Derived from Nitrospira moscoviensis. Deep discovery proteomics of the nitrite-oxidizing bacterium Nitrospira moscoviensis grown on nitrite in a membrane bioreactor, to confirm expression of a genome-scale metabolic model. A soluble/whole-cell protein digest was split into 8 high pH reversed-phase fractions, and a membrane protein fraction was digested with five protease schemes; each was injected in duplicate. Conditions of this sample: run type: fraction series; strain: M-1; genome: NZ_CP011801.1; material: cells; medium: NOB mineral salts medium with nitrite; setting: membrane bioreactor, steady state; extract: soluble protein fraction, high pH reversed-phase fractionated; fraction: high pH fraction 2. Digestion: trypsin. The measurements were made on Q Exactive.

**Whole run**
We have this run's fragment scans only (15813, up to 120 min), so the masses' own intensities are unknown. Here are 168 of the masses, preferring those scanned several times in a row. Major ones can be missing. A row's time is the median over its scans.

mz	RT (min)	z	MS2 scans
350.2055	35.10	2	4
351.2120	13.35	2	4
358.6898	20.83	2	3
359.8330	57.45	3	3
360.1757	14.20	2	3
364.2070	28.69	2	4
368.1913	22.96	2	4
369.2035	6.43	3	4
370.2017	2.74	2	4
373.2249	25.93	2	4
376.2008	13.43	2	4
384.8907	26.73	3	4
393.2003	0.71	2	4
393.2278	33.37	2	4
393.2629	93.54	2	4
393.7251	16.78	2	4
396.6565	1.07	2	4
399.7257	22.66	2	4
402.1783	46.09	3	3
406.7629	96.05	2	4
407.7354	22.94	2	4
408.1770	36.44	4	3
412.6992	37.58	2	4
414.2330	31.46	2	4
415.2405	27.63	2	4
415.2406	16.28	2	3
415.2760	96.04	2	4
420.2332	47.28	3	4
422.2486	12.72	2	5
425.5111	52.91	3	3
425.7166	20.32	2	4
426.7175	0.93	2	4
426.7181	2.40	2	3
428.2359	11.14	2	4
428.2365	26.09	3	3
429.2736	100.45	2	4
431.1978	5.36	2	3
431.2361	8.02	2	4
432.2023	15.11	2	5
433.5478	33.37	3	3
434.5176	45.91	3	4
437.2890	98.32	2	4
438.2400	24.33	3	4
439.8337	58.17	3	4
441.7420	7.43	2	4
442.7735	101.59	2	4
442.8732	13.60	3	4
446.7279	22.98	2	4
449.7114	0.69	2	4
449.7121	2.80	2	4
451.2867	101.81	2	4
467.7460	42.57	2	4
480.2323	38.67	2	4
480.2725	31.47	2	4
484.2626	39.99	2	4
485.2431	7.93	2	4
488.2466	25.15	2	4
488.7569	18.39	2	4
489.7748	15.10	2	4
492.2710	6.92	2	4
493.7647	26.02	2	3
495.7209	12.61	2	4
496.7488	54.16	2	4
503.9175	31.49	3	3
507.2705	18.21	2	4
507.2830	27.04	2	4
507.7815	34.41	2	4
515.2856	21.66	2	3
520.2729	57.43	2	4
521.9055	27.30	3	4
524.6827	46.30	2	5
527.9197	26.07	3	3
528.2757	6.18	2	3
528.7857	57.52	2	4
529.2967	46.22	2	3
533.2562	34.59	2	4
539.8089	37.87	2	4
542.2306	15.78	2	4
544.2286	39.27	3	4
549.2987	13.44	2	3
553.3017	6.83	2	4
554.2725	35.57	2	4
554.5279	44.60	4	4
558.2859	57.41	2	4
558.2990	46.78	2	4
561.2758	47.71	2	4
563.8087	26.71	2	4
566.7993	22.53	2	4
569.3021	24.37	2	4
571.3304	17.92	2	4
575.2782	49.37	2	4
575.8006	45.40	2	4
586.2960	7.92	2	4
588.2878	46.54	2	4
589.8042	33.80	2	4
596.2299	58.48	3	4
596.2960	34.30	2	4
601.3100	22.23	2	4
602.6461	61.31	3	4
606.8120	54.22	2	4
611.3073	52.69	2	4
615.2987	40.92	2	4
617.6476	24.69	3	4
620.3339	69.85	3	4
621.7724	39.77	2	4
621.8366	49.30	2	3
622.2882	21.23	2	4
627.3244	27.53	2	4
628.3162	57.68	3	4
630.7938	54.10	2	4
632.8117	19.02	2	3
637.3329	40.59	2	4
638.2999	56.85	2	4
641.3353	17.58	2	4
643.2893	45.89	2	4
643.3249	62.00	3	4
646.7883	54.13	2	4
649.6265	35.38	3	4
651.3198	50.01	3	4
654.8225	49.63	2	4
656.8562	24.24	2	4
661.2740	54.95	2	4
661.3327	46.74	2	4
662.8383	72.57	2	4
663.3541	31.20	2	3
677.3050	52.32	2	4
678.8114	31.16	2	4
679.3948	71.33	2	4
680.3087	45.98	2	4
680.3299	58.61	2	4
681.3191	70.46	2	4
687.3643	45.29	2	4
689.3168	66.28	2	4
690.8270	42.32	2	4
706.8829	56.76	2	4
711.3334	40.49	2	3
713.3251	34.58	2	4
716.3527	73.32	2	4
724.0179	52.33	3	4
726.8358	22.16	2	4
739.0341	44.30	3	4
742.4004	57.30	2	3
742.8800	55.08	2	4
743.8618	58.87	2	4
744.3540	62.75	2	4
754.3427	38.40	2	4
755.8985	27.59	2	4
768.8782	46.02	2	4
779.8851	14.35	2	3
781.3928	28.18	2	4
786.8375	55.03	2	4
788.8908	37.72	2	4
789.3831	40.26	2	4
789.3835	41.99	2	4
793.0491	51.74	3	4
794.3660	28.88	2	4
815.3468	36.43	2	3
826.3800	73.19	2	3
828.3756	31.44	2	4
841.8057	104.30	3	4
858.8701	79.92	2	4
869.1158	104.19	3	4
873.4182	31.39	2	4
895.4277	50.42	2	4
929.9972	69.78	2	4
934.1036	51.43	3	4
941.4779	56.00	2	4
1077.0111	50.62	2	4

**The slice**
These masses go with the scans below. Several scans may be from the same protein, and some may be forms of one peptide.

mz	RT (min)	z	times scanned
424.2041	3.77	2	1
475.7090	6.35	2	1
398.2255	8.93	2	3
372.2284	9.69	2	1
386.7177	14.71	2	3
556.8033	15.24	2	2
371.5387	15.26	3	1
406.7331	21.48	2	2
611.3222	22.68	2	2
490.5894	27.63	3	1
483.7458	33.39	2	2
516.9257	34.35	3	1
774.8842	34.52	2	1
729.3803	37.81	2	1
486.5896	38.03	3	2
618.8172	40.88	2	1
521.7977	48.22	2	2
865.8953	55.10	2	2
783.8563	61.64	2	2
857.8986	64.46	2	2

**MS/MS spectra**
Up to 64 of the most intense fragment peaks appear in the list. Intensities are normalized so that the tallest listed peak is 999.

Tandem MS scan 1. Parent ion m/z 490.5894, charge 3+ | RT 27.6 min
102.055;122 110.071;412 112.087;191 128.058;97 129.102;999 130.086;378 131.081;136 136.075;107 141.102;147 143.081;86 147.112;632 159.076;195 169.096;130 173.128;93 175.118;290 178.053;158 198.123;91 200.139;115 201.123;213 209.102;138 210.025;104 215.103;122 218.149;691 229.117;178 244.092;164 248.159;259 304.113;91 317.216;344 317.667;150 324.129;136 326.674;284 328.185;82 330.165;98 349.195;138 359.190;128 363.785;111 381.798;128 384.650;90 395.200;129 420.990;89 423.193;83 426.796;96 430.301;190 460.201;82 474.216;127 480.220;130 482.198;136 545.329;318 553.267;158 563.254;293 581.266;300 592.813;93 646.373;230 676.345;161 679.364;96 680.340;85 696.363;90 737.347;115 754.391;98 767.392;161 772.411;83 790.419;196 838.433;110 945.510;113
Call: VDAHGTVGSTDIVAK
Confidence: firm
Runners-up: n/a
Fragment matches: 147.112 y1 | 218.149 y2 | 317.216 y3 | 430.301 y4 | 545.329 y5 | 646.373 y6 | 790.419 y8 | 592.813 y12(2+) | 215.103 b2 | 423.193 b4 | 480.220 b5 | 581.266 b6 | 680.340 b7 | 737.347 b8 | 129.102 y1-18 | 130.086 y1-17 | 200.139 y2-18 | 201.123 y2-17 | 772.411 y8-18 | 563.254 b6-18 | 395.200 a4 | 553.267 a6 | 131.081 GT-28 internal | 159.076 GT internal | 209.102 AH internal | 229.117 DI internal | 304.113 STD internal | 324.129 DAH internal | 328.185 DIV internal | 330.165 TDI internal | 110.071 H immonium

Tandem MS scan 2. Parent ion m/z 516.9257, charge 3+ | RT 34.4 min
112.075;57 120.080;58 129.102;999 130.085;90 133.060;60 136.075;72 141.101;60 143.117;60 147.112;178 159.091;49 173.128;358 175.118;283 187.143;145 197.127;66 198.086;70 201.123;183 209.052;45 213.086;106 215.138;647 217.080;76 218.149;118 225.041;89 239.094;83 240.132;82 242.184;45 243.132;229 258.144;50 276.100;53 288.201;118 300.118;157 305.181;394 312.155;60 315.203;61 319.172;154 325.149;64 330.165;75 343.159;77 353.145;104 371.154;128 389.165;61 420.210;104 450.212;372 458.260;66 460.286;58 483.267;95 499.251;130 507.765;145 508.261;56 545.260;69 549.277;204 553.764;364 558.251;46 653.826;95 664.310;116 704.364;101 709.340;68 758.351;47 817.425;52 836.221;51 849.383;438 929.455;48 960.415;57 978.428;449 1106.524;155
Call: IESIKEGQDVMGSR
Confidence: firm
Runners-up: n/a
Fragment matches: 175.118 y1 | 319.172 y3 | 450.212 y4 | 549.277 y5 | 664.310 y6 | 849.383 y8 | 978.428 y9 | 1106.524 y10 | 553.764 y10(2+) | 653.826 y12(2+) | 243.132 b2 | 330.165 b3 | 960.415 y9-18 | 545.260 y10-17(2+) | 709.340 y13-18(2+) | 312.155 b3-18 | 215.138 a2 | 173.128 SI-28 internal | 201.123 SI internal | 217.080 ES internal | 240.132 KE-18 internal | 242.184 IK internal | 258.144 KE internal | 276.100 MGS internal | 343.159 QDV internal | 458.260 ESIK internal

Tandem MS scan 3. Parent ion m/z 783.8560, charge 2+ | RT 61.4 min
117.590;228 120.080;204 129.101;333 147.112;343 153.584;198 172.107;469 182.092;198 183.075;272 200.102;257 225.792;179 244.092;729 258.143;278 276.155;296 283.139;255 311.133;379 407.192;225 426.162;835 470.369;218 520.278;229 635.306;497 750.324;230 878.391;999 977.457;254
Call: QAGADFVGADDLMEK
Confidence: firm
Runners-up: n/a
Fragment matches: 147.112 y1 | 276.155 y2 | 407.192 y3 | 520.278 y4 | 635.306 y5 | 750.324 y6 | 878.391 y8 | 977.457 y9 | 200.102 b2 | 129.101 y1-18 | 258.143 y2-18 | 182.092 b2-18 | 183.075 b2-17 | 311.133 b4-17 | 426.162 b5-17 | 172.107 a2 | 244.092 GAD internal | 120.080 F immonium

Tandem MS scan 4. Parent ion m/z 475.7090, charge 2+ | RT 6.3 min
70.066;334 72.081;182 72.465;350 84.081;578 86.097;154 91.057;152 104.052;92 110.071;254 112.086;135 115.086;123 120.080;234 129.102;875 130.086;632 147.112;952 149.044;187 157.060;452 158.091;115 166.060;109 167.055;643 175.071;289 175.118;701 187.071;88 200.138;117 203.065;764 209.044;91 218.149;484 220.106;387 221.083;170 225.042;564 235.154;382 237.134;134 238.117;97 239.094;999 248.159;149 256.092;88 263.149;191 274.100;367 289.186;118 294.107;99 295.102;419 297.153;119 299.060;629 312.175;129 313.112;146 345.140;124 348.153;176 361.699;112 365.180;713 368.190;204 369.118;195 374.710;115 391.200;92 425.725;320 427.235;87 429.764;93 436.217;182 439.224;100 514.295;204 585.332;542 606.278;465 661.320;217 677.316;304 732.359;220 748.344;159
Call: SDAAMYHR
Confidence: firm
Runners-up: n/a
Fragment matches: 175.118 y1 | 312.175 y2 | 606.278 y4 | 677.316 y5 | 748.344 y6 | 203.065 b2 | 274.100 b3 | 345.140 b4 | 158.091 y1-17 | 256.092 b3-18 | 175.071 a2 | 104.052 M immonium | 110.071 H immonium | 112.086 R-17 immonium

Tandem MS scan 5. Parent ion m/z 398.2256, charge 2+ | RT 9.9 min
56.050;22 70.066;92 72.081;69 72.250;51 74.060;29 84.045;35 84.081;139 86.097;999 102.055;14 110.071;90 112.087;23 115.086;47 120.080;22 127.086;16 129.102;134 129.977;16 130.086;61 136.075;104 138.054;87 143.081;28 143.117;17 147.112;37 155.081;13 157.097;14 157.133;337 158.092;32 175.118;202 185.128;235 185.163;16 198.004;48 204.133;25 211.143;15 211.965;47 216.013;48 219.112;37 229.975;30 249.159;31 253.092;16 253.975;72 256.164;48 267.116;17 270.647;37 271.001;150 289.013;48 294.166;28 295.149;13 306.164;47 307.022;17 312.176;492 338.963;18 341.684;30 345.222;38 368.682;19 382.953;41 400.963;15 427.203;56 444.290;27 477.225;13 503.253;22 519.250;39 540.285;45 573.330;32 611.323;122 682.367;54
Call: LAALDHR
Confidence: firm
Runners-up: n/a
Fragment matches: 175.118 y1 | 312.176 y2 | 427.203 y3 | 540.285 y4 | 270.647 y4(2+) | 611.323 y5 | 306.164 y5(2+) | 341.684 y6(2+) | 185.128 b2 | 256.164 b3 | 158.092 y1-17 | 294.166 y2-18 | 295.149 y2-17 | 157.133 a2 | 115.086 AA-28 internal | 143.081 AA internal | 253.092 DH internal | 86.097 L/I immonium | 110.071 H immonium | 112.087 R-17 immonium

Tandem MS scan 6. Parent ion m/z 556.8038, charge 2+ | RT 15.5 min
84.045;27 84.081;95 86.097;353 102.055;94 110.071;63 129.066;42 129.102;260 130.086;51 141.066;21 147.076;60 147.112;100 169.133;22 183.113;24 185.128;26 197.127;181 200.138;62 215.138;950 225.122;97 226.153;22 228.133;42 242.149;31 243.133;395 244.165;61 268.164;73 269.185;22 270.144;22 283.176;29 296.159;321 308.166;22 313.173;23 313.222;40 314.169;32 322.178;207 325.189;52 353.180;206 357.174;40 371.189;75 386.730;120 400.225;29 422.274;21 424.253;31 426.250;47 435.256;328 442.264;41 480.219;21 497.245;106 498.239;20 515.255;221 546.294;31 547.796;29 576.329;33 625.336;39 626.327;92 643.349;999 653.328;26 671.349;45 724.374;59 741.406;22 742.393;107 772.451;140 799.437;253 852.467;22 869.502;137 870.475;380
Call: ELAGVPARGDK
Confidence: firm
Runners-up: n/a
Fragment matches: 147.112 y1 | 546.294 y5 | 643.349 y6 | 322.178 y6(2+) | 799.437 y8 | 400.225 y8(2+) | 870.475 y9 | 243.133 b2 | 314.169 b3 | 371.189 b4 | 129.102 y1-18 | 130.086 y1-17 | 625.336 y6-18 | 626.327 y6-17 | 313.173 y6-18(2+) | 852.467 y9-18 | 225.122 b2-18 | 296.159 b3-18 | 353.180 b4-18 | 102.055 a1 | 215.138 a2 | 547.796 parent-18(2+) | 129.066 AG internal | 169.133 VP-28 internal | 185.128 LA internal | 197.127 VP internal | 228.133 AGV internal | 242.149 LAG internal | 268.164 VPA internal | 497.245 PARGD internal | 84.045 E-18 immonium | 84.081 K-17 immonium | 86.097 L/I immonium

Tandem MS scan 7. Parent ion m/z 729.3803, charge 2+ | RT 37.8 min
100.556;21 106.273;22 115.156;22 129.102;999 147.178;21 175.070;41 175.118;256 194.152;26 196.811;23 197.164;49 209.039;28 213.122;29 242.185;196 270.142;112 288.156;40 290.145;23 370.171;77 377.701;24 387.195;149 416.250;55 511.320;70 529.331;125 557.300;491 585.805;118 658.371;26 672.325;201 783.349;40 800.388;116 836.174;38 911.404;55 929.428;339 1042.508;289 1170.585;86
Call: SSLKIEQN(+0.98)GLPDR
Confidence: firm
Runners-up: n/a
Fragment matches: 175.118 y1 | 290.145 y2 | 387.195 y3 | 557.300 y5 | 672.325 y6 | 800.388 y7 | 929.428 y8 | 1042.508 y9 | 1170.585 y10 | 585.805 y10(2+) | 175.070 b2 | 288.156 b3 | 416.250 b4 | 529.331 b5 | 658.371 b6 | 370.171 y3-17 | 783.349 y7-17 | 911.404 y8-18 | 270.142 b3-18 | 511.320 b5-18 | 242.185 LK internal

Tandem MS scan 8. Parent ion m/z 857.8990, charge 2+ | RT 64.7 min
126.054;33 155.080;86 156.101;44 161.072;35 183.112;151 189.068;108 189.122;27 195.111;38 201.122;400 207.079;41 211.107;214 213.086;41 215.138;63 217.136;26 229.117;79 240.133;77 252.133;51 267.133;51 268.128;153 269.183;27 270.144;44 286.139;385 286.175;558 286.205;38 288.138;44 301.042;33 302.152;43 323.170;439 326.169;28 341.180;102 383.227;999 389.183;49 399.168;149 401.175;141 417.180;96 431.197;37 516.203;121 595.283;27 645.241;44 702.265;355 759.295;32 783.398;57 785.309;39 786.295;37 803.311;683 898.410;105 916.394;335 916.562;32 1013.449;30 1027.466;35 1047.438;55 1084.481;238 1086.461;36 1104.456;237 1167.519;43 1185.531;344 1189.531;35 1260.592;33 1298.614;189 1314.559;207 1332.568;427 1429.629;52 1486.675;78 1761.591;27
Call: EVGMLTGEDREDPPGL
Confidence: firm
Runners-up: n/a
Fragment matches: 189.122 y2 | 286.175 y3 | 383.227 y4 | 783.398 y7 | 1027.466 y9 | 1084.481 y10 | 1185.531 y11 | 1298.614 y12 | 1486.675 y14 | 229.117 b2 | 286.139 b3 | 417.180 b4 | 1332.568 b12 | 1429.629 b13 | 1167.519 y11-18 | 211.107 b2-18 | 268.128 b3-18 | 399.168 b4-18 | 1314.559 b12-18 | 201.122 a2 | 389.183 a4 | 155.080 PG internal | 161.072 GM-28 internal | 189.068 GM internal | 195.111 PP internal | 213.086 DP internal | 215.138 LT internal | 252.133 PPG internal | 288.138 VGM internal | 302.152 GML internal | 401.175 EDR internal | 516.203 DRED internal

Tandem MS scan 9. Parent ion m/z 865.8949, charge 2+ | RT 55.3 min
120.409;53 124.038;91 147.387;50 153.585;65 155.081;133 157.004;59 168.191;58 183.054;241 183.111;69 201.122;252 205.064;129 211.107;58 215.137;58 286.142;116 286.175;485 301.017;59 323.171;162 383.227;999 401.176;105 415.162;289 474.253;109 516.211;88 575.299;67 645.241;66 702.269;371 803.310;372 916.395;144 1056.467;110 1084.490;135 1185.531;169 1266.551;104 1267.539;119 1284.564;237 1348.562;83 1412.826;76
Compared with scan 8, this peptide measures about 15.99 Da heavier. Shared peaks include that scan's b3, y3, y4, y10 and y11. Moved by the same mass: scan 8's b12 to 1348.562.
Call: EVGM(+15.99)LTGEDREDPPGL
Confidence: good
Runners-up: n/a
Fragment matches: 286.175 y3 | 383.227 y4 | 1084.490 y10 | 1185.531 y11 | 286.142 b3 | 1348.562 b12 | 211.107 b2-18 | 415.162 b4-18 | 1284.564 b12-64 | 201.122 a2 | 155.081 PG internal | 205.064 GM(+15.99) internal | 215.137 LT internal | 401.176 EDR internal

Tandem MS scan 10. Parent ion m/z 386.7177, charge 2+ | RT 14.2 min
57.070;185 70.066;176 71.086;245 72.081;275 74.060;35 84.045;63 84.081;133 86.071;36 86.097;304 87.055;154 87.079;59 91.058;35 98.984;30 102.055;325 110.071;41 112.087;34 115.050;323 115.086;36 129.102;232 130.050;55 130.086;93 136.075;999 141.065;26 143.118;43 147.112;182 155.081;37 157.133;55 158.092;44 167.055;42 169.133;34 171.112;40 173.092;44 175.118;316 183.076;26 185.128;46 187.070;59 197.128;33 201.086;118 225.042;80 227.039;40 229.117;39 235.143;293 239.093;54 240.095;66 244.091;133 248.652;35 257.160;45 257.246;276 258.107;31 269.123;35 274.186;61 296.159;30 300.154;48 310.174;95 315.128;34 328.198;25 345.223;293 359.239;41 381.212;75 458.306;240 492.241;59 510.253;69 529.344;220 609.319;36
Call: GGEALAVR
Confidence: firm
Runners-up: n/a
Fragment matches: 175.118 y1 | 274.186 y2 | 345.223 y3 | 458.306 y4 | 529.344 y5 | 115.050 b2 | 244.091 b3 | 315.128 b4 | 158.092 y1-17 | 257.160 y2-17 | 328.198 y3-17 | 87.055 a2 | 240.095 GEA-18 internal | 258.107 GEA internal | 72.081 V immonium | 84.045 E-18 immonium | 86.097 L/I immonium | 102.055 E immonium | 112.087 R-17 immonium

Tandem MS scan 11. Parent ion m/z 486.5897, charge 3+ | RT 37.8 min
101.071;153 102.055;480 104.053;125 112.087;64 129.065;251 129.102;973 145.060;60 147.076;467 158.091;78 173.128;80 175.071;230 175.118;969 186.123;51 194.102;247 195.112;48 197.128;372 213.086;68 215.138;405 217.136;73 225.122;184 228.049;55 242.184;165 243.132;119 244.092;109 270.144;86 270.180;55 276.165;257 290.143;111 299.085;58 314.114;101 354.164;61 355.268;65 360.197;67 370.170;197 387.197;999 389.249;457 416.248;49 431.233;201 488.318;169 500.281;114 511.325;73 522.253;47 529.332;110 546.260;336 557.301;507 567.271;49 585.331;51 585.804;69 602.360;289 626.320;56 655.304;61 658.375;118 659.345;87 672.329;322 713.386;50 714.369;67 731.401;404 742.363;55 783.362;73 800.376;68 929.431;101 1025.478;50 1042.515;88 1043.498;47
The same neutral mass as scan 7, at another charge and at about the same time. Recurring here: that scan's y2, y3, y5, y6, y7, y8, y9 and y10(2+).
Call: SSLKIEQN(+0.98)GLPDR
Confidence: firm
Runners-up: n/a
Fragment matches: 175.118 y1 | 290.143 y2 | 387.197 y3 | 194.102 y3(2+) | 500.281 y4 | 557.301 y5 | 672.329 y6 | 800.376 y7 | 929.431 y8 | 1042.515 y9 | 585.804 y10(2+) | 175.071 b2 | 416.248 b4 | 529.332 b5 | 658.375 b6 | 158.091 y1-17 | 370.170 y3-17 | 655.304 y6-17 | 783.362 y7-17 | 1025.478 y9-17 | 270.144 b3-18 | 511.325 b5-18 | 147.076 a2 | 213.086 PD internal | 215.138 IE-28 internal | 225.122 IE-18 internal | 242.184 LK internal | 243.132 IE internal | 244.092 QN(+0.98) internal | 355.268 LKI internal | 101.071 Q immonium | 102.055 E immonium | 112.087 R-17 immonium

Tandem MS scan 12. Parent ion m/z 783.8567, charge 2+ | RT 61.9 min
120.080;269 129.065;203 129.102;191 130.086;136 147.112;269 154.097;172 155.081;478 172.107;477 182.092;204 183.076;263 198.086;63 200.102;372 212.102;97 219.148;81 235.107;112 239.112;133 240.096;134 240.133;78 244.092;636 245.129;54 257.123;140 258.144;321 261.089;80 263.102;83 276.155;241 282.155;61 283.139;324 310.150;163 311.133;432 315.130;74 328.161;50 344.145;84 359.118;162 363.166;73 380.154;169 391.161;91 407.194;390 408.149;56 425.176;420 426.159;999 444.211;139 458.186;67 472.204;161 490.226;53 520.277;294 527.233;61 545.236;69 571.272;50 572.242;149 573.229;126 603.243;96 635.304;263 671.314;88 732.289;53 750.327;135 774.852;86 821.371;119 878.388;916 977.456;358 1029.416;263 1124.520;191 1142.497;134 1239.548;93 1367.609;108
The same precursor as scan 3 and at about the same time. The peaks in common include scan 3's y1, y2, y3, y4, y5, y6, y8 and y9.
Call: QAGADFVGADDLMEK
Confidence: firm
Runners-up: n/a
Fragment matches: 147.112 y1 | 276.155 y2 | 407.194 y3 | 520.277 y4 | 635.304 y5 | 750.327 y6 | 821.371 y7 | 878.388 y8 | 977.456 y9 | 1124.520 y10 | 1239.548 y11 | 1367.609 y13 | 200.102 b2 | 257.123 b3 | 328.161 b4 | 129.102 y1-18 | 130.086 y1-17 | 258.144 y2-18 | 182.092 b2-18 | 183.076 b2-17 | 239.112 b3-18 | 240.096 b3-17 | 310.150 b4-18 | 311.133 b4-17 | 425.176 b5-18 | 426.159 b5-17 | 572.242 b6-18 | 573.229 b6-17 | 671.314 b7-18 | 1029.416 b11-18 | 1142.497 b12-18 | 172.107 a2 | 774.852 parent-18(2+) | 129.065 AG internal | 235.107 DF-28 internal | 244.092 GAD internal | 245.129 LM internal | 261.089 ME internal | 263.102 DF internal | 315.130 AGAD internal | 344.145 DDL internal | 359.118 GADD internal | 391.161 GADF internal | 120.080 F immonium

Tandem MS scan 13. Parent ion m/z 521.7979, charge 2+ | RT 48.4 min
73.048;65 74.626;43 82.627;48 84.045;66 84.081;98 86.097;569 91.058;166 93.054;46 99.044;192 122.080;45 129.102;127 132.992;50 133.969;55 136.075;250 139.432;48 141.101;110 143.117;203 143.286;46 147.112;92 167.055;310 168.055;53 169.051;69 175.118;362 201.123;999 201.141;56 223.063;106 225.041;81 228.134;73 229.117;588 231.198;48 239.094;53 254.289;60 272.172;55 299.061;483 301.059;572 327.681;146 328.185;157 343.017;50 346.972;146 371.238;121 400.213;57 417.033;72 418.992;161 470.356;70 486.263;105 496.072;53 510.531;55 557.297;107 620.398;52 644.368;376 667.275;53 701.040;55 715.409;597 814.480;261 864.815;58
Call: DIVAGGIIER
Confidence: good
Runners-up: n/a
Fragment matches: 175.118 y1 | 644.368 y6 | 715.409 y7 | 814.480 y8 | 229.117 b2 | 328.185 b3 | 400.213 y3-17 | 201.123 a2 | 228.134 VAG internal | 84.045 E-18 immonium | 86.097 L/I immonium

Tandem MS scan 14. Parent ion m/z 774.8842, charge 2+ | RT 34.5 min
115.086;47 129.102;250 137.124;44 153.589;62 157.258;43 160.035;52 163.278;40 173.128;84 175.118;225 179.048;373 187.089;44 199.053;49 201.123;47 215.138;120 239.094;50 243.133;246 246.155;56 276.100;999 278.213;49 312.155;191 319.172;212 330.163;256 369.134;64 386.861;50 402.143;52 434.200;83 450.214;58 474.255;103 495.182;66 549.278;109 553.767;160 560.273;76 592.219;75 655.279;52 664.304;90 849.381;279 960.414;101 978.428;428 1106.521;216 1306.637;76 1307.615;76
Same neutral mass as scan 2, at another charge and at about the same time. Shared peaks include that scan's y3, y4, y5, y6, y8, y9, y10 and y10(2+).
Call: IESIKEGQDVMGSR
Confidence: firm
Runners-up: n/a
Fragment matches: 175.118 y1 | 319.172 y3 | 450.214 y4 | 549.278 y5 | 664.304 y6 | 849.381 y8 | 978.428 y9 | 1106.521 y10 | 553.767 y10(2+) | 1306.637 y12 | 243.133 b2 | 330.163 b3 | 960.414 y9-18 | 312.155 b3-18 | 215.138 a2 | 173.128 SI-28 internal | 201.123 SI internal | 276.100 MGS internal

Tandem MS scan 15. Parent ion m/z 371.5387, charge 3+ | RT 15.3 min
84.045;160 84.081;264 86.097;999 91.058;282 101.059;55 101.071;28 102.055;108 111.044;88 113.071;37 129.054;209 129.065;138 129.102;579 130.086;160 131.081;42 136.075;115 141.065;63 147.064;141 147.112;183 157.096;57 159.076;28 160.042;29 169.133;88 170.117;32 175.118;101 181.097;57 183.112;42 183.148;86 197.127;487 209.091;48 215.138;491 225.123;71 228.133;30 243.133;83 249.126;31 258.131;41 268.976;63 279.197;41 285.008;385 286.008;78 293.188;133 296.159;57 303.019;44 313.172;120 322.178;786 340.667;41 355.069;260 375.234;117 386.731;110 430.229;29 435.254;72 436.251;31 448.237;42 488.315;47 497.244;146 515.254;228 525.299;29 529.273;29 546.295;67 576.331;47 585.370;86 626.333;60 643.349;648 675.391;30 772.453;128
Same neutral mass as scan 6, in a different charge state and at about the same time. Shared peaks include that scan's b2, y1, y5, y6 and y6(2+).
Call: ELAGVPARGDK
Confidence: good
Runners-up: n/a
Fragment matches: 147.112 y1 | 546.295 y5 | 643.349 y6 | 322.178 y6(2+) | 243.133 b2 | 129.102 y1-18 | 130.086 y1-17 | 529.273 y5-17 | 313.172 y6-18(2+) | 225.123 b2-18 | 296.159 b3-18 | 102.055 a1 | 215.138 a2 | 101.071 AG-28 internal | 129.065 AG internal | 157.096 GV internal | 169.133 VP-28 internal | 197.127 VP internal | 228.133 AGV internal | 497.244 PARGD internal | 84.045 E-18 immonium | 84.081 K-17 immonium | 86.097 L/I immonium

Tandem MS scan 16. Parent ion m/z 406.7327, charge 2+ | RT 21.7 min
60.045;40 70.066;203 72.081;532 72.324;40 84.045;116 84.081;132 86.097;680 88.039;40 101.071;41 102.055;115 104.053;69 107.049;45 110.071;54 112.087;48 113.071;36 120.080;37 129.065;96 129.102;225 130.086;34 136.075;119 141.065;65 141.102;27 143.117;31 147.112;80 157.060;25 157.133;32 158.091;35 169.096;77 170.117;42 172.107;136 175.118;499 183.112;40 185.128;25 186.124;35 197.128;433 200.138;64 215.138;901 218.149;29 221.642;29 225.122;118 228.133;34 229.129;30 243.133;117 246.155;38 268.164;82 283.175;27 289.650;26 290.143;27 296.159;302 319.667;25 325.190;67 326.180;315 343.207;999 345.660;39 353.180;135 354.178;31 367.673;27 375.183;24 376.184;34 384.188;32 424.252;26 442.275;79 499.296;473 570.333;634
Relative to scan 6, the neutral mass is about 300.14 Da lighter. The peaks in common include that scan's b2. Shifted by that mass: scan 6's y5 to 246.155 (y2 here), y6 to 343.207 (y3 here), y8 to 499.296 (y5 here), y9 to 570.333 (y6 here).
Call: ELAGVPAR
Confidence: firm
Runners-up: n/a
Fragment matches: 175.118 y1 | 246.155 y2 | 343.207 y3 | 442.275 y4 | 221.642 y4(2+) | 499.296 y5 | 570.333 y6 | 243.133 b2 | 158.091 y1-17 | 229.129 y2-17 | 326.180 y3-17 | 225.122 b2-18 | 296.159 b3-18 | 353.180 b4-18 | 102.055 a1 | 215.138 a2 | 101.071 AG-28 internal | 129.065 AG internal | 141.102 PA-28 internal | 157.133 LA-28 internal | 169.096 PA internal | 185.128 LA internal | 197.128 VP internal | 228.133 AGV internal | 268.164 VPA internal | 70.066 P immonium | 72.081 V immonium | 84.045 E-18 immonium | 86.097 L/I immonium | 112.087 R-17 immonium

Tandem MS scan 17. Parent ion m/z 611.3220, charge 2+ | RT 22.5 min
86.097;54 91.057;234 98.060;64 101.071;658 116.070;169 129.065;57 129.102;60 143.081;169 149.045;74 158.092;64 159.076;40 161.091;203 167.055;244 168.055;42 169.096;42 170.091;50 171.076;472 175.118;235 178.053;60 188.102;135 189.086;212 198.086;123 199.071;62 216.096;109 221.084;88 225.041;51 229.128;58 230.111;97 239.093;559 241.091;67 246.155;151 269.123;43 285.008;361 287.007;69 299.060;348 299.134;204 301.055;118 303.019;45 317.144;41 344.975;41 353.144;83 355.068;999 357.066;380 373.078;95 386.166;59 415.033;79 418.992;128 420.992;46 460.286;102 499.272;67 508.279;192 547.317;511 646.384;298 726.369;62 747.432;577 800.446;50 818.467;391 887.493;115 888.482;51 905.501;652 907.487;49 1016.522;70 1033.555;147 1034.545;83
Call: STQSATVSTIAR
Confidence: firm
Runners-up: n/a
Fragment matches: 175.118 y1 | 246.155 y2 | 460.286 y4 | 547.317 y5 | 646.384 y6 | 747.432 y7 | 818.467 y8 | 905.501 y9 | 1033.555 y10 | 189.086 b2 | 317.144 b3 | 158.092 y1-17 | 229.128 y2-17 | 887.493 y9-18 | 888.482 y9-17 | 1016.522 y10-17 | 508.279 y10-18(2+) | 171.076 b2-18 | 299.134 b3-18 | 386.166 b4-18 | 161.091 a2 | 159.076 SA internal | 188.102 QS-28 internal | 198.086 QS-18 internal | 216.096 QS internal | 230.111 TQ internal | 86.097 L/I immonium | 101.071 Q immonium

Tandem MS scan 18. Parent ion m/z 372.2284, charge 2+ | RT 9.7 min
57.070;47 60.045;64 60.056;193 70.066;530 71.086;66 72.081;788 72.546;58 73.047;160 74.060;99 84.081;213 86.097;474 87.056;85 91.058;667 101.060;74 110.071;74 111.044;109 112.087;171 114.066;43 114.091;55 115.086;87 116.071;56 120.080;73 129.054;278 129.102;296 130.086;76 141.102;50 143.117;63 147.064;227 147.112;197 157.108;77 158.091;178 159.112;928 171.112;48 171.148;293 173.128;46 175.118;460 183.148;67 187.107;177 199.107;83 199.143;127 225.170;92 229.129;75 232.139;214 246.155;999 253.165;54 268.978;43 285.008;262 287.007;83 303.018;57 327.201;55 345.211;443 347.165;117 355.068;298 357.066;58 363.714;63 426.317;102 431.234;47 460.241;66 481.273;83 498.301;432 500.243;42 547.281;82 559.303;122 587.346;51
Call: LKNAAAR
Confidence: fair
Runners-up: n/a
Fragment matches: 175.118 y1 | 246.155 y2 | 498.301 b5 | 157.108 y1-18 | 158.091 y1-17 | 229.129 y2-17 | 481.273 b5-17 | 363.714 parent-17(2+) | 84.081 K-17 immonium | 86.097 L/I immonium | 87.056 N immonium | 112.087 R-17 immonium

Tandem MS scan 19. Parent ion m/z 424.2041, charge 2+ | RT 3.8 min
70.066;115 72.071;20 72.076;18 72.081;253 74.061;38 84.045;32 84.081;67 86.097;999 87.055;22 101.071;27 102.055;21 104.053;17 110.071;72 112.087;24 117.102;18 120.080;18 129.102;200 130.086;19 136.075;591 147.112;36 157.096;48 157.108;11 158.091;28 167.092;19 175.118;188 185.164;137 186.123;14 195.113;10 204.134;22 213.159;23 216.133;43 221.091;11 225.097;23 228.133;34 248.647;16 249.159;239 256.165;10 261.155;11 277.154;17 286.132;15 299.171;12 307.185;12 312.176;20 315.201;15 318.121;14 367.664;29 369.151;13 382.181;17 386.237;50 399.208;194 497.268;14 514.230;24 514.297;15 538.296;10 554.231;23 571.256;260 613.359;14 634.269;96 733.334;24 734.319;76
Call: LYGDSHR
Confidence: firm
Runners-up: n/a
Fragment matches: 175.118 y1 | 312.176 y2 | 399.208 y3 | 514.230 y4 | 571.256 y5 | 286.132 y5(2+) | 734.319 y6 | 367.664 y6(2+) | 277.154 b2 | 157.108 y1-18 | 158.091 y1-17 | 382.181 y3-17 | 554.231 y5-17 | 249.159 a2 | 221.091 YG internal | 225.097 SH internal | 86.097 L/I immonium | 110.071 H immonium | 112.087 R-17 immonium | 136.075 Y immonium

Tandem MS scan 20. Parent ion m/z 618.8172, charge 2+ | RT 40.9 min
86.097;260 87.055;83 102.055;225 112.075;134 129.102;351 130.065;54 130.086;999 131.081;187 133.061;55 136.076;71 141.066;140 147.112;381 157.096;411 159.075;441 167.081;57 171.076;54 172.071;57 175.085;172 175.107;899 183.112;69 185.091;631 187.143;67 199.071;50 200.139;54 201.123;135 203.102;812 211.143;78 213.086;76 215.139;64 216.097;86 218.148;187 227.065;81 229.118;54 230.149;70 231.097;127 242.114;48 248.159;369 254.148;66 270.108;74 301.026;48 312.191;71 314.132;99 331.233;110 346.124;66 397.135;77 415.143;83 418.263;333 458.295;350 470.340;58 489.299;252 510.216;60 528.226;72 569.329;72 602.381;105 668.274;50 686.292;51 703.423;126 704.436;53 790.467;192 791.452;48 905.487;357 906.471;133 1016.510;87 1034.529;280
Call: TTEDSTLASLAK
Confidence: firm
Runners-up: n/a
Fragment matches: 147.112 y1 | 218.148 y2 | 331.233 y3 | 418.263 y4 | 489.299 y5 | 602.381 y6 | 703.423 y7 | 790.467 y8 | 905.487 y9 | 1034.529 y10 | 203.102 b2 | 129.102 y1-18 | 130.086 y1-17 | 200.139 y2-18 | 201.123 y2-17 | 1016.510 y10-18 | 185.091 b2-18 | 314.132 b3-18 | 175.107 a2 | 131.081 AS-28 internal | 141.066 AS-18 internal | 159.075 AS internal | 187.143 TL-28 internal | 213.086 TE-18 internal | 215.139 TL internal | 231.097 TE internal | 346.124 TED internal | 86.097 L/I immonium | 102.055 E immonium

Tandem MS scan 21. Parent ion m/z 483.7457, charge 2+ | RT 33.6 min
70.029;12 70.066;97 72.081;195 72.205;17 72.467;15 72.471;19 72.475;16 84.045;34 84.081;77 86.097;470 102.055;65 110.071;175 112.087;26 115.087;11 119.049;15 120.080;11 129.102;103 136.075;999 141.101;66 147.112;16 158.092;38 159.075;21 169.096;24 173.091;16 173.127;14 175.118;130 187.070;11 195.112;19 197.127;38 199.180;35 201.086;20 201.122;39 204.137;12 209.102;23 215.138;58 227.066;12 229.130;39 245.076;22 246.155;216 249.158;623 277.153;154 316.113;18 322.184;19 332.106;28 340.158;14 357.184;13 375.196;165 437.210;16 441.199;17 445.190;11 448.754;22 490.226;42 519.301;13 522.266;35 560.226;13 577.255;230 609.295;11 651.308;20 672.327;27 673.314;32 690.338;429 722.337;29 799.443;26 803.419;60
Call: YLLSDEAR
Confidence: firm
Runners-up: n/a
Fragment matches: 175.118 y1 | 246.155 y2 | 375.196 y3 | 490.226 y4 | 577.255 y5 | 690.338 y6 | 803.419 y7 | 277.153 b2 | 158.092 y1-17 | 229.130 y2-17 | 357.184 y3-18 | 560.226 y5-17 | 672.327 y6-18 | 673.314 y6-17 | 249.158 a2 | 173.091 EA-28 internal | 173.127 LS-28 internal | 201.086 EA internal | 201.122 LS internal | 227.066 DE-18 internal | 245.076 DE internal | 316.113 DEA internal | 332.106 SDE internal | 445.190 LSDE internal | 84.045 E-18 immonium | 86.097 L/I immonium | 102.055 E immonium | 112.087 R-17 immonium | 136.075 Y immonium

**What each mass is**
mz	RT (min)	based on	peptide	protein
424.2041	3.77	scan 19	LYGDSHR	Uncharacterized protein (A0A0K2GBY4)
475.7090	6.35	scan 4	SDAAMYHR	Uncharacterized protein (A0A0K2GHD6)
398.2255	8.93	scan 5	LAALDHR	Uncharacterized protein (A0A0K2GBY4)
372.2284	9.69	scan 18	LKNAAAR (uncertain)	trpH, if the peptide is right
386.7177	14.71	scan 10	GGEALAVR	fabG
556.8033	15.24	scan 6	ELAGVPARGDK	recA
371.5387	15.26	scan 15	ELAGVPARGDK	recA
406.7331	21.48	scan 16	ELAGVPAR	recA
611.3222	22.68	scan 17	STQSATVSTIAR	Transcriptional regulator, MarR family (A0A0K2GGW6)
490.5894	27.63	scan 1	VDAHGTVGSTDIVAK	Lipoprotein (A0A0K2GAH5)
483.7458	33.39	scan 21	YLLSDEAR	fabG
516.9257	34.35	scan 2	IESIKEGQDVMGSR	recA
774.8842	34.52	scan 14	IESIKEGQDVMGSR	recA
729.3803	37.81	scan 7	SSLKIEQN(+0.98)GLPDR	Transcriptional regulator, MarR family (A0A0K2GGW6)
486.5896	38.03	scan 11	SSLKIEQN(+0.98)GLPDR	Transcriptional regulator, MarR family (A0A0K2GGW6)
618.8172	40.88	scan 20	TTEDSTLASLAK	trpH
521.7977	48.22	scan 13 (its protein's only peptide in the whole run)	DIVAGGIIER	DUF928 domain-containing protein (A0A0K2GEA5) (rests on one peptide)
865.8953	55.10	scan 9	EVGM(+15.99)LTGEDREDPPGL	Uncharacterized protein (A0A0K2GBY4)
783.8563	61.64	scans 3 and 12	QAGADFVGADDLMEK	rplA
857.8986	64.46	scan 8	EVGMLTGEDREDPPGL	Uncharacterized protein (A0A0K2GBY4)

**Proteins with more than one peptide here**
- Scans 2, 6, 14, 15 and 16: 3 peptides of Protein RecA (recA, A0A0K2GE94). These scans cover residues 230-243 and 327-337 of its 357 residues.
- Scans 5, 8, 9 and 19: 3 peptides of Uncharacterized protein (NITMOv2_1962, A0A0K2GBY4). These scans cover residues 24-30, 51-57 and 114-129 of its 129 residues.
- Scans 7, 11 and 17: 2 peptides of Transcriptional regulator, MarR family (NITMOv2_3818, A0A0K2GGW6). These scans cover residues 3-15 and 55-66 of its 220 residues.
- Scans 10 and 21: 2 peptides of 3-oxoacyl-(Acyl-carrier-protein) reductase (fabG, A0A0K2GHN6). These scans cover residues 52-59 and 222-229 of its 244 residues.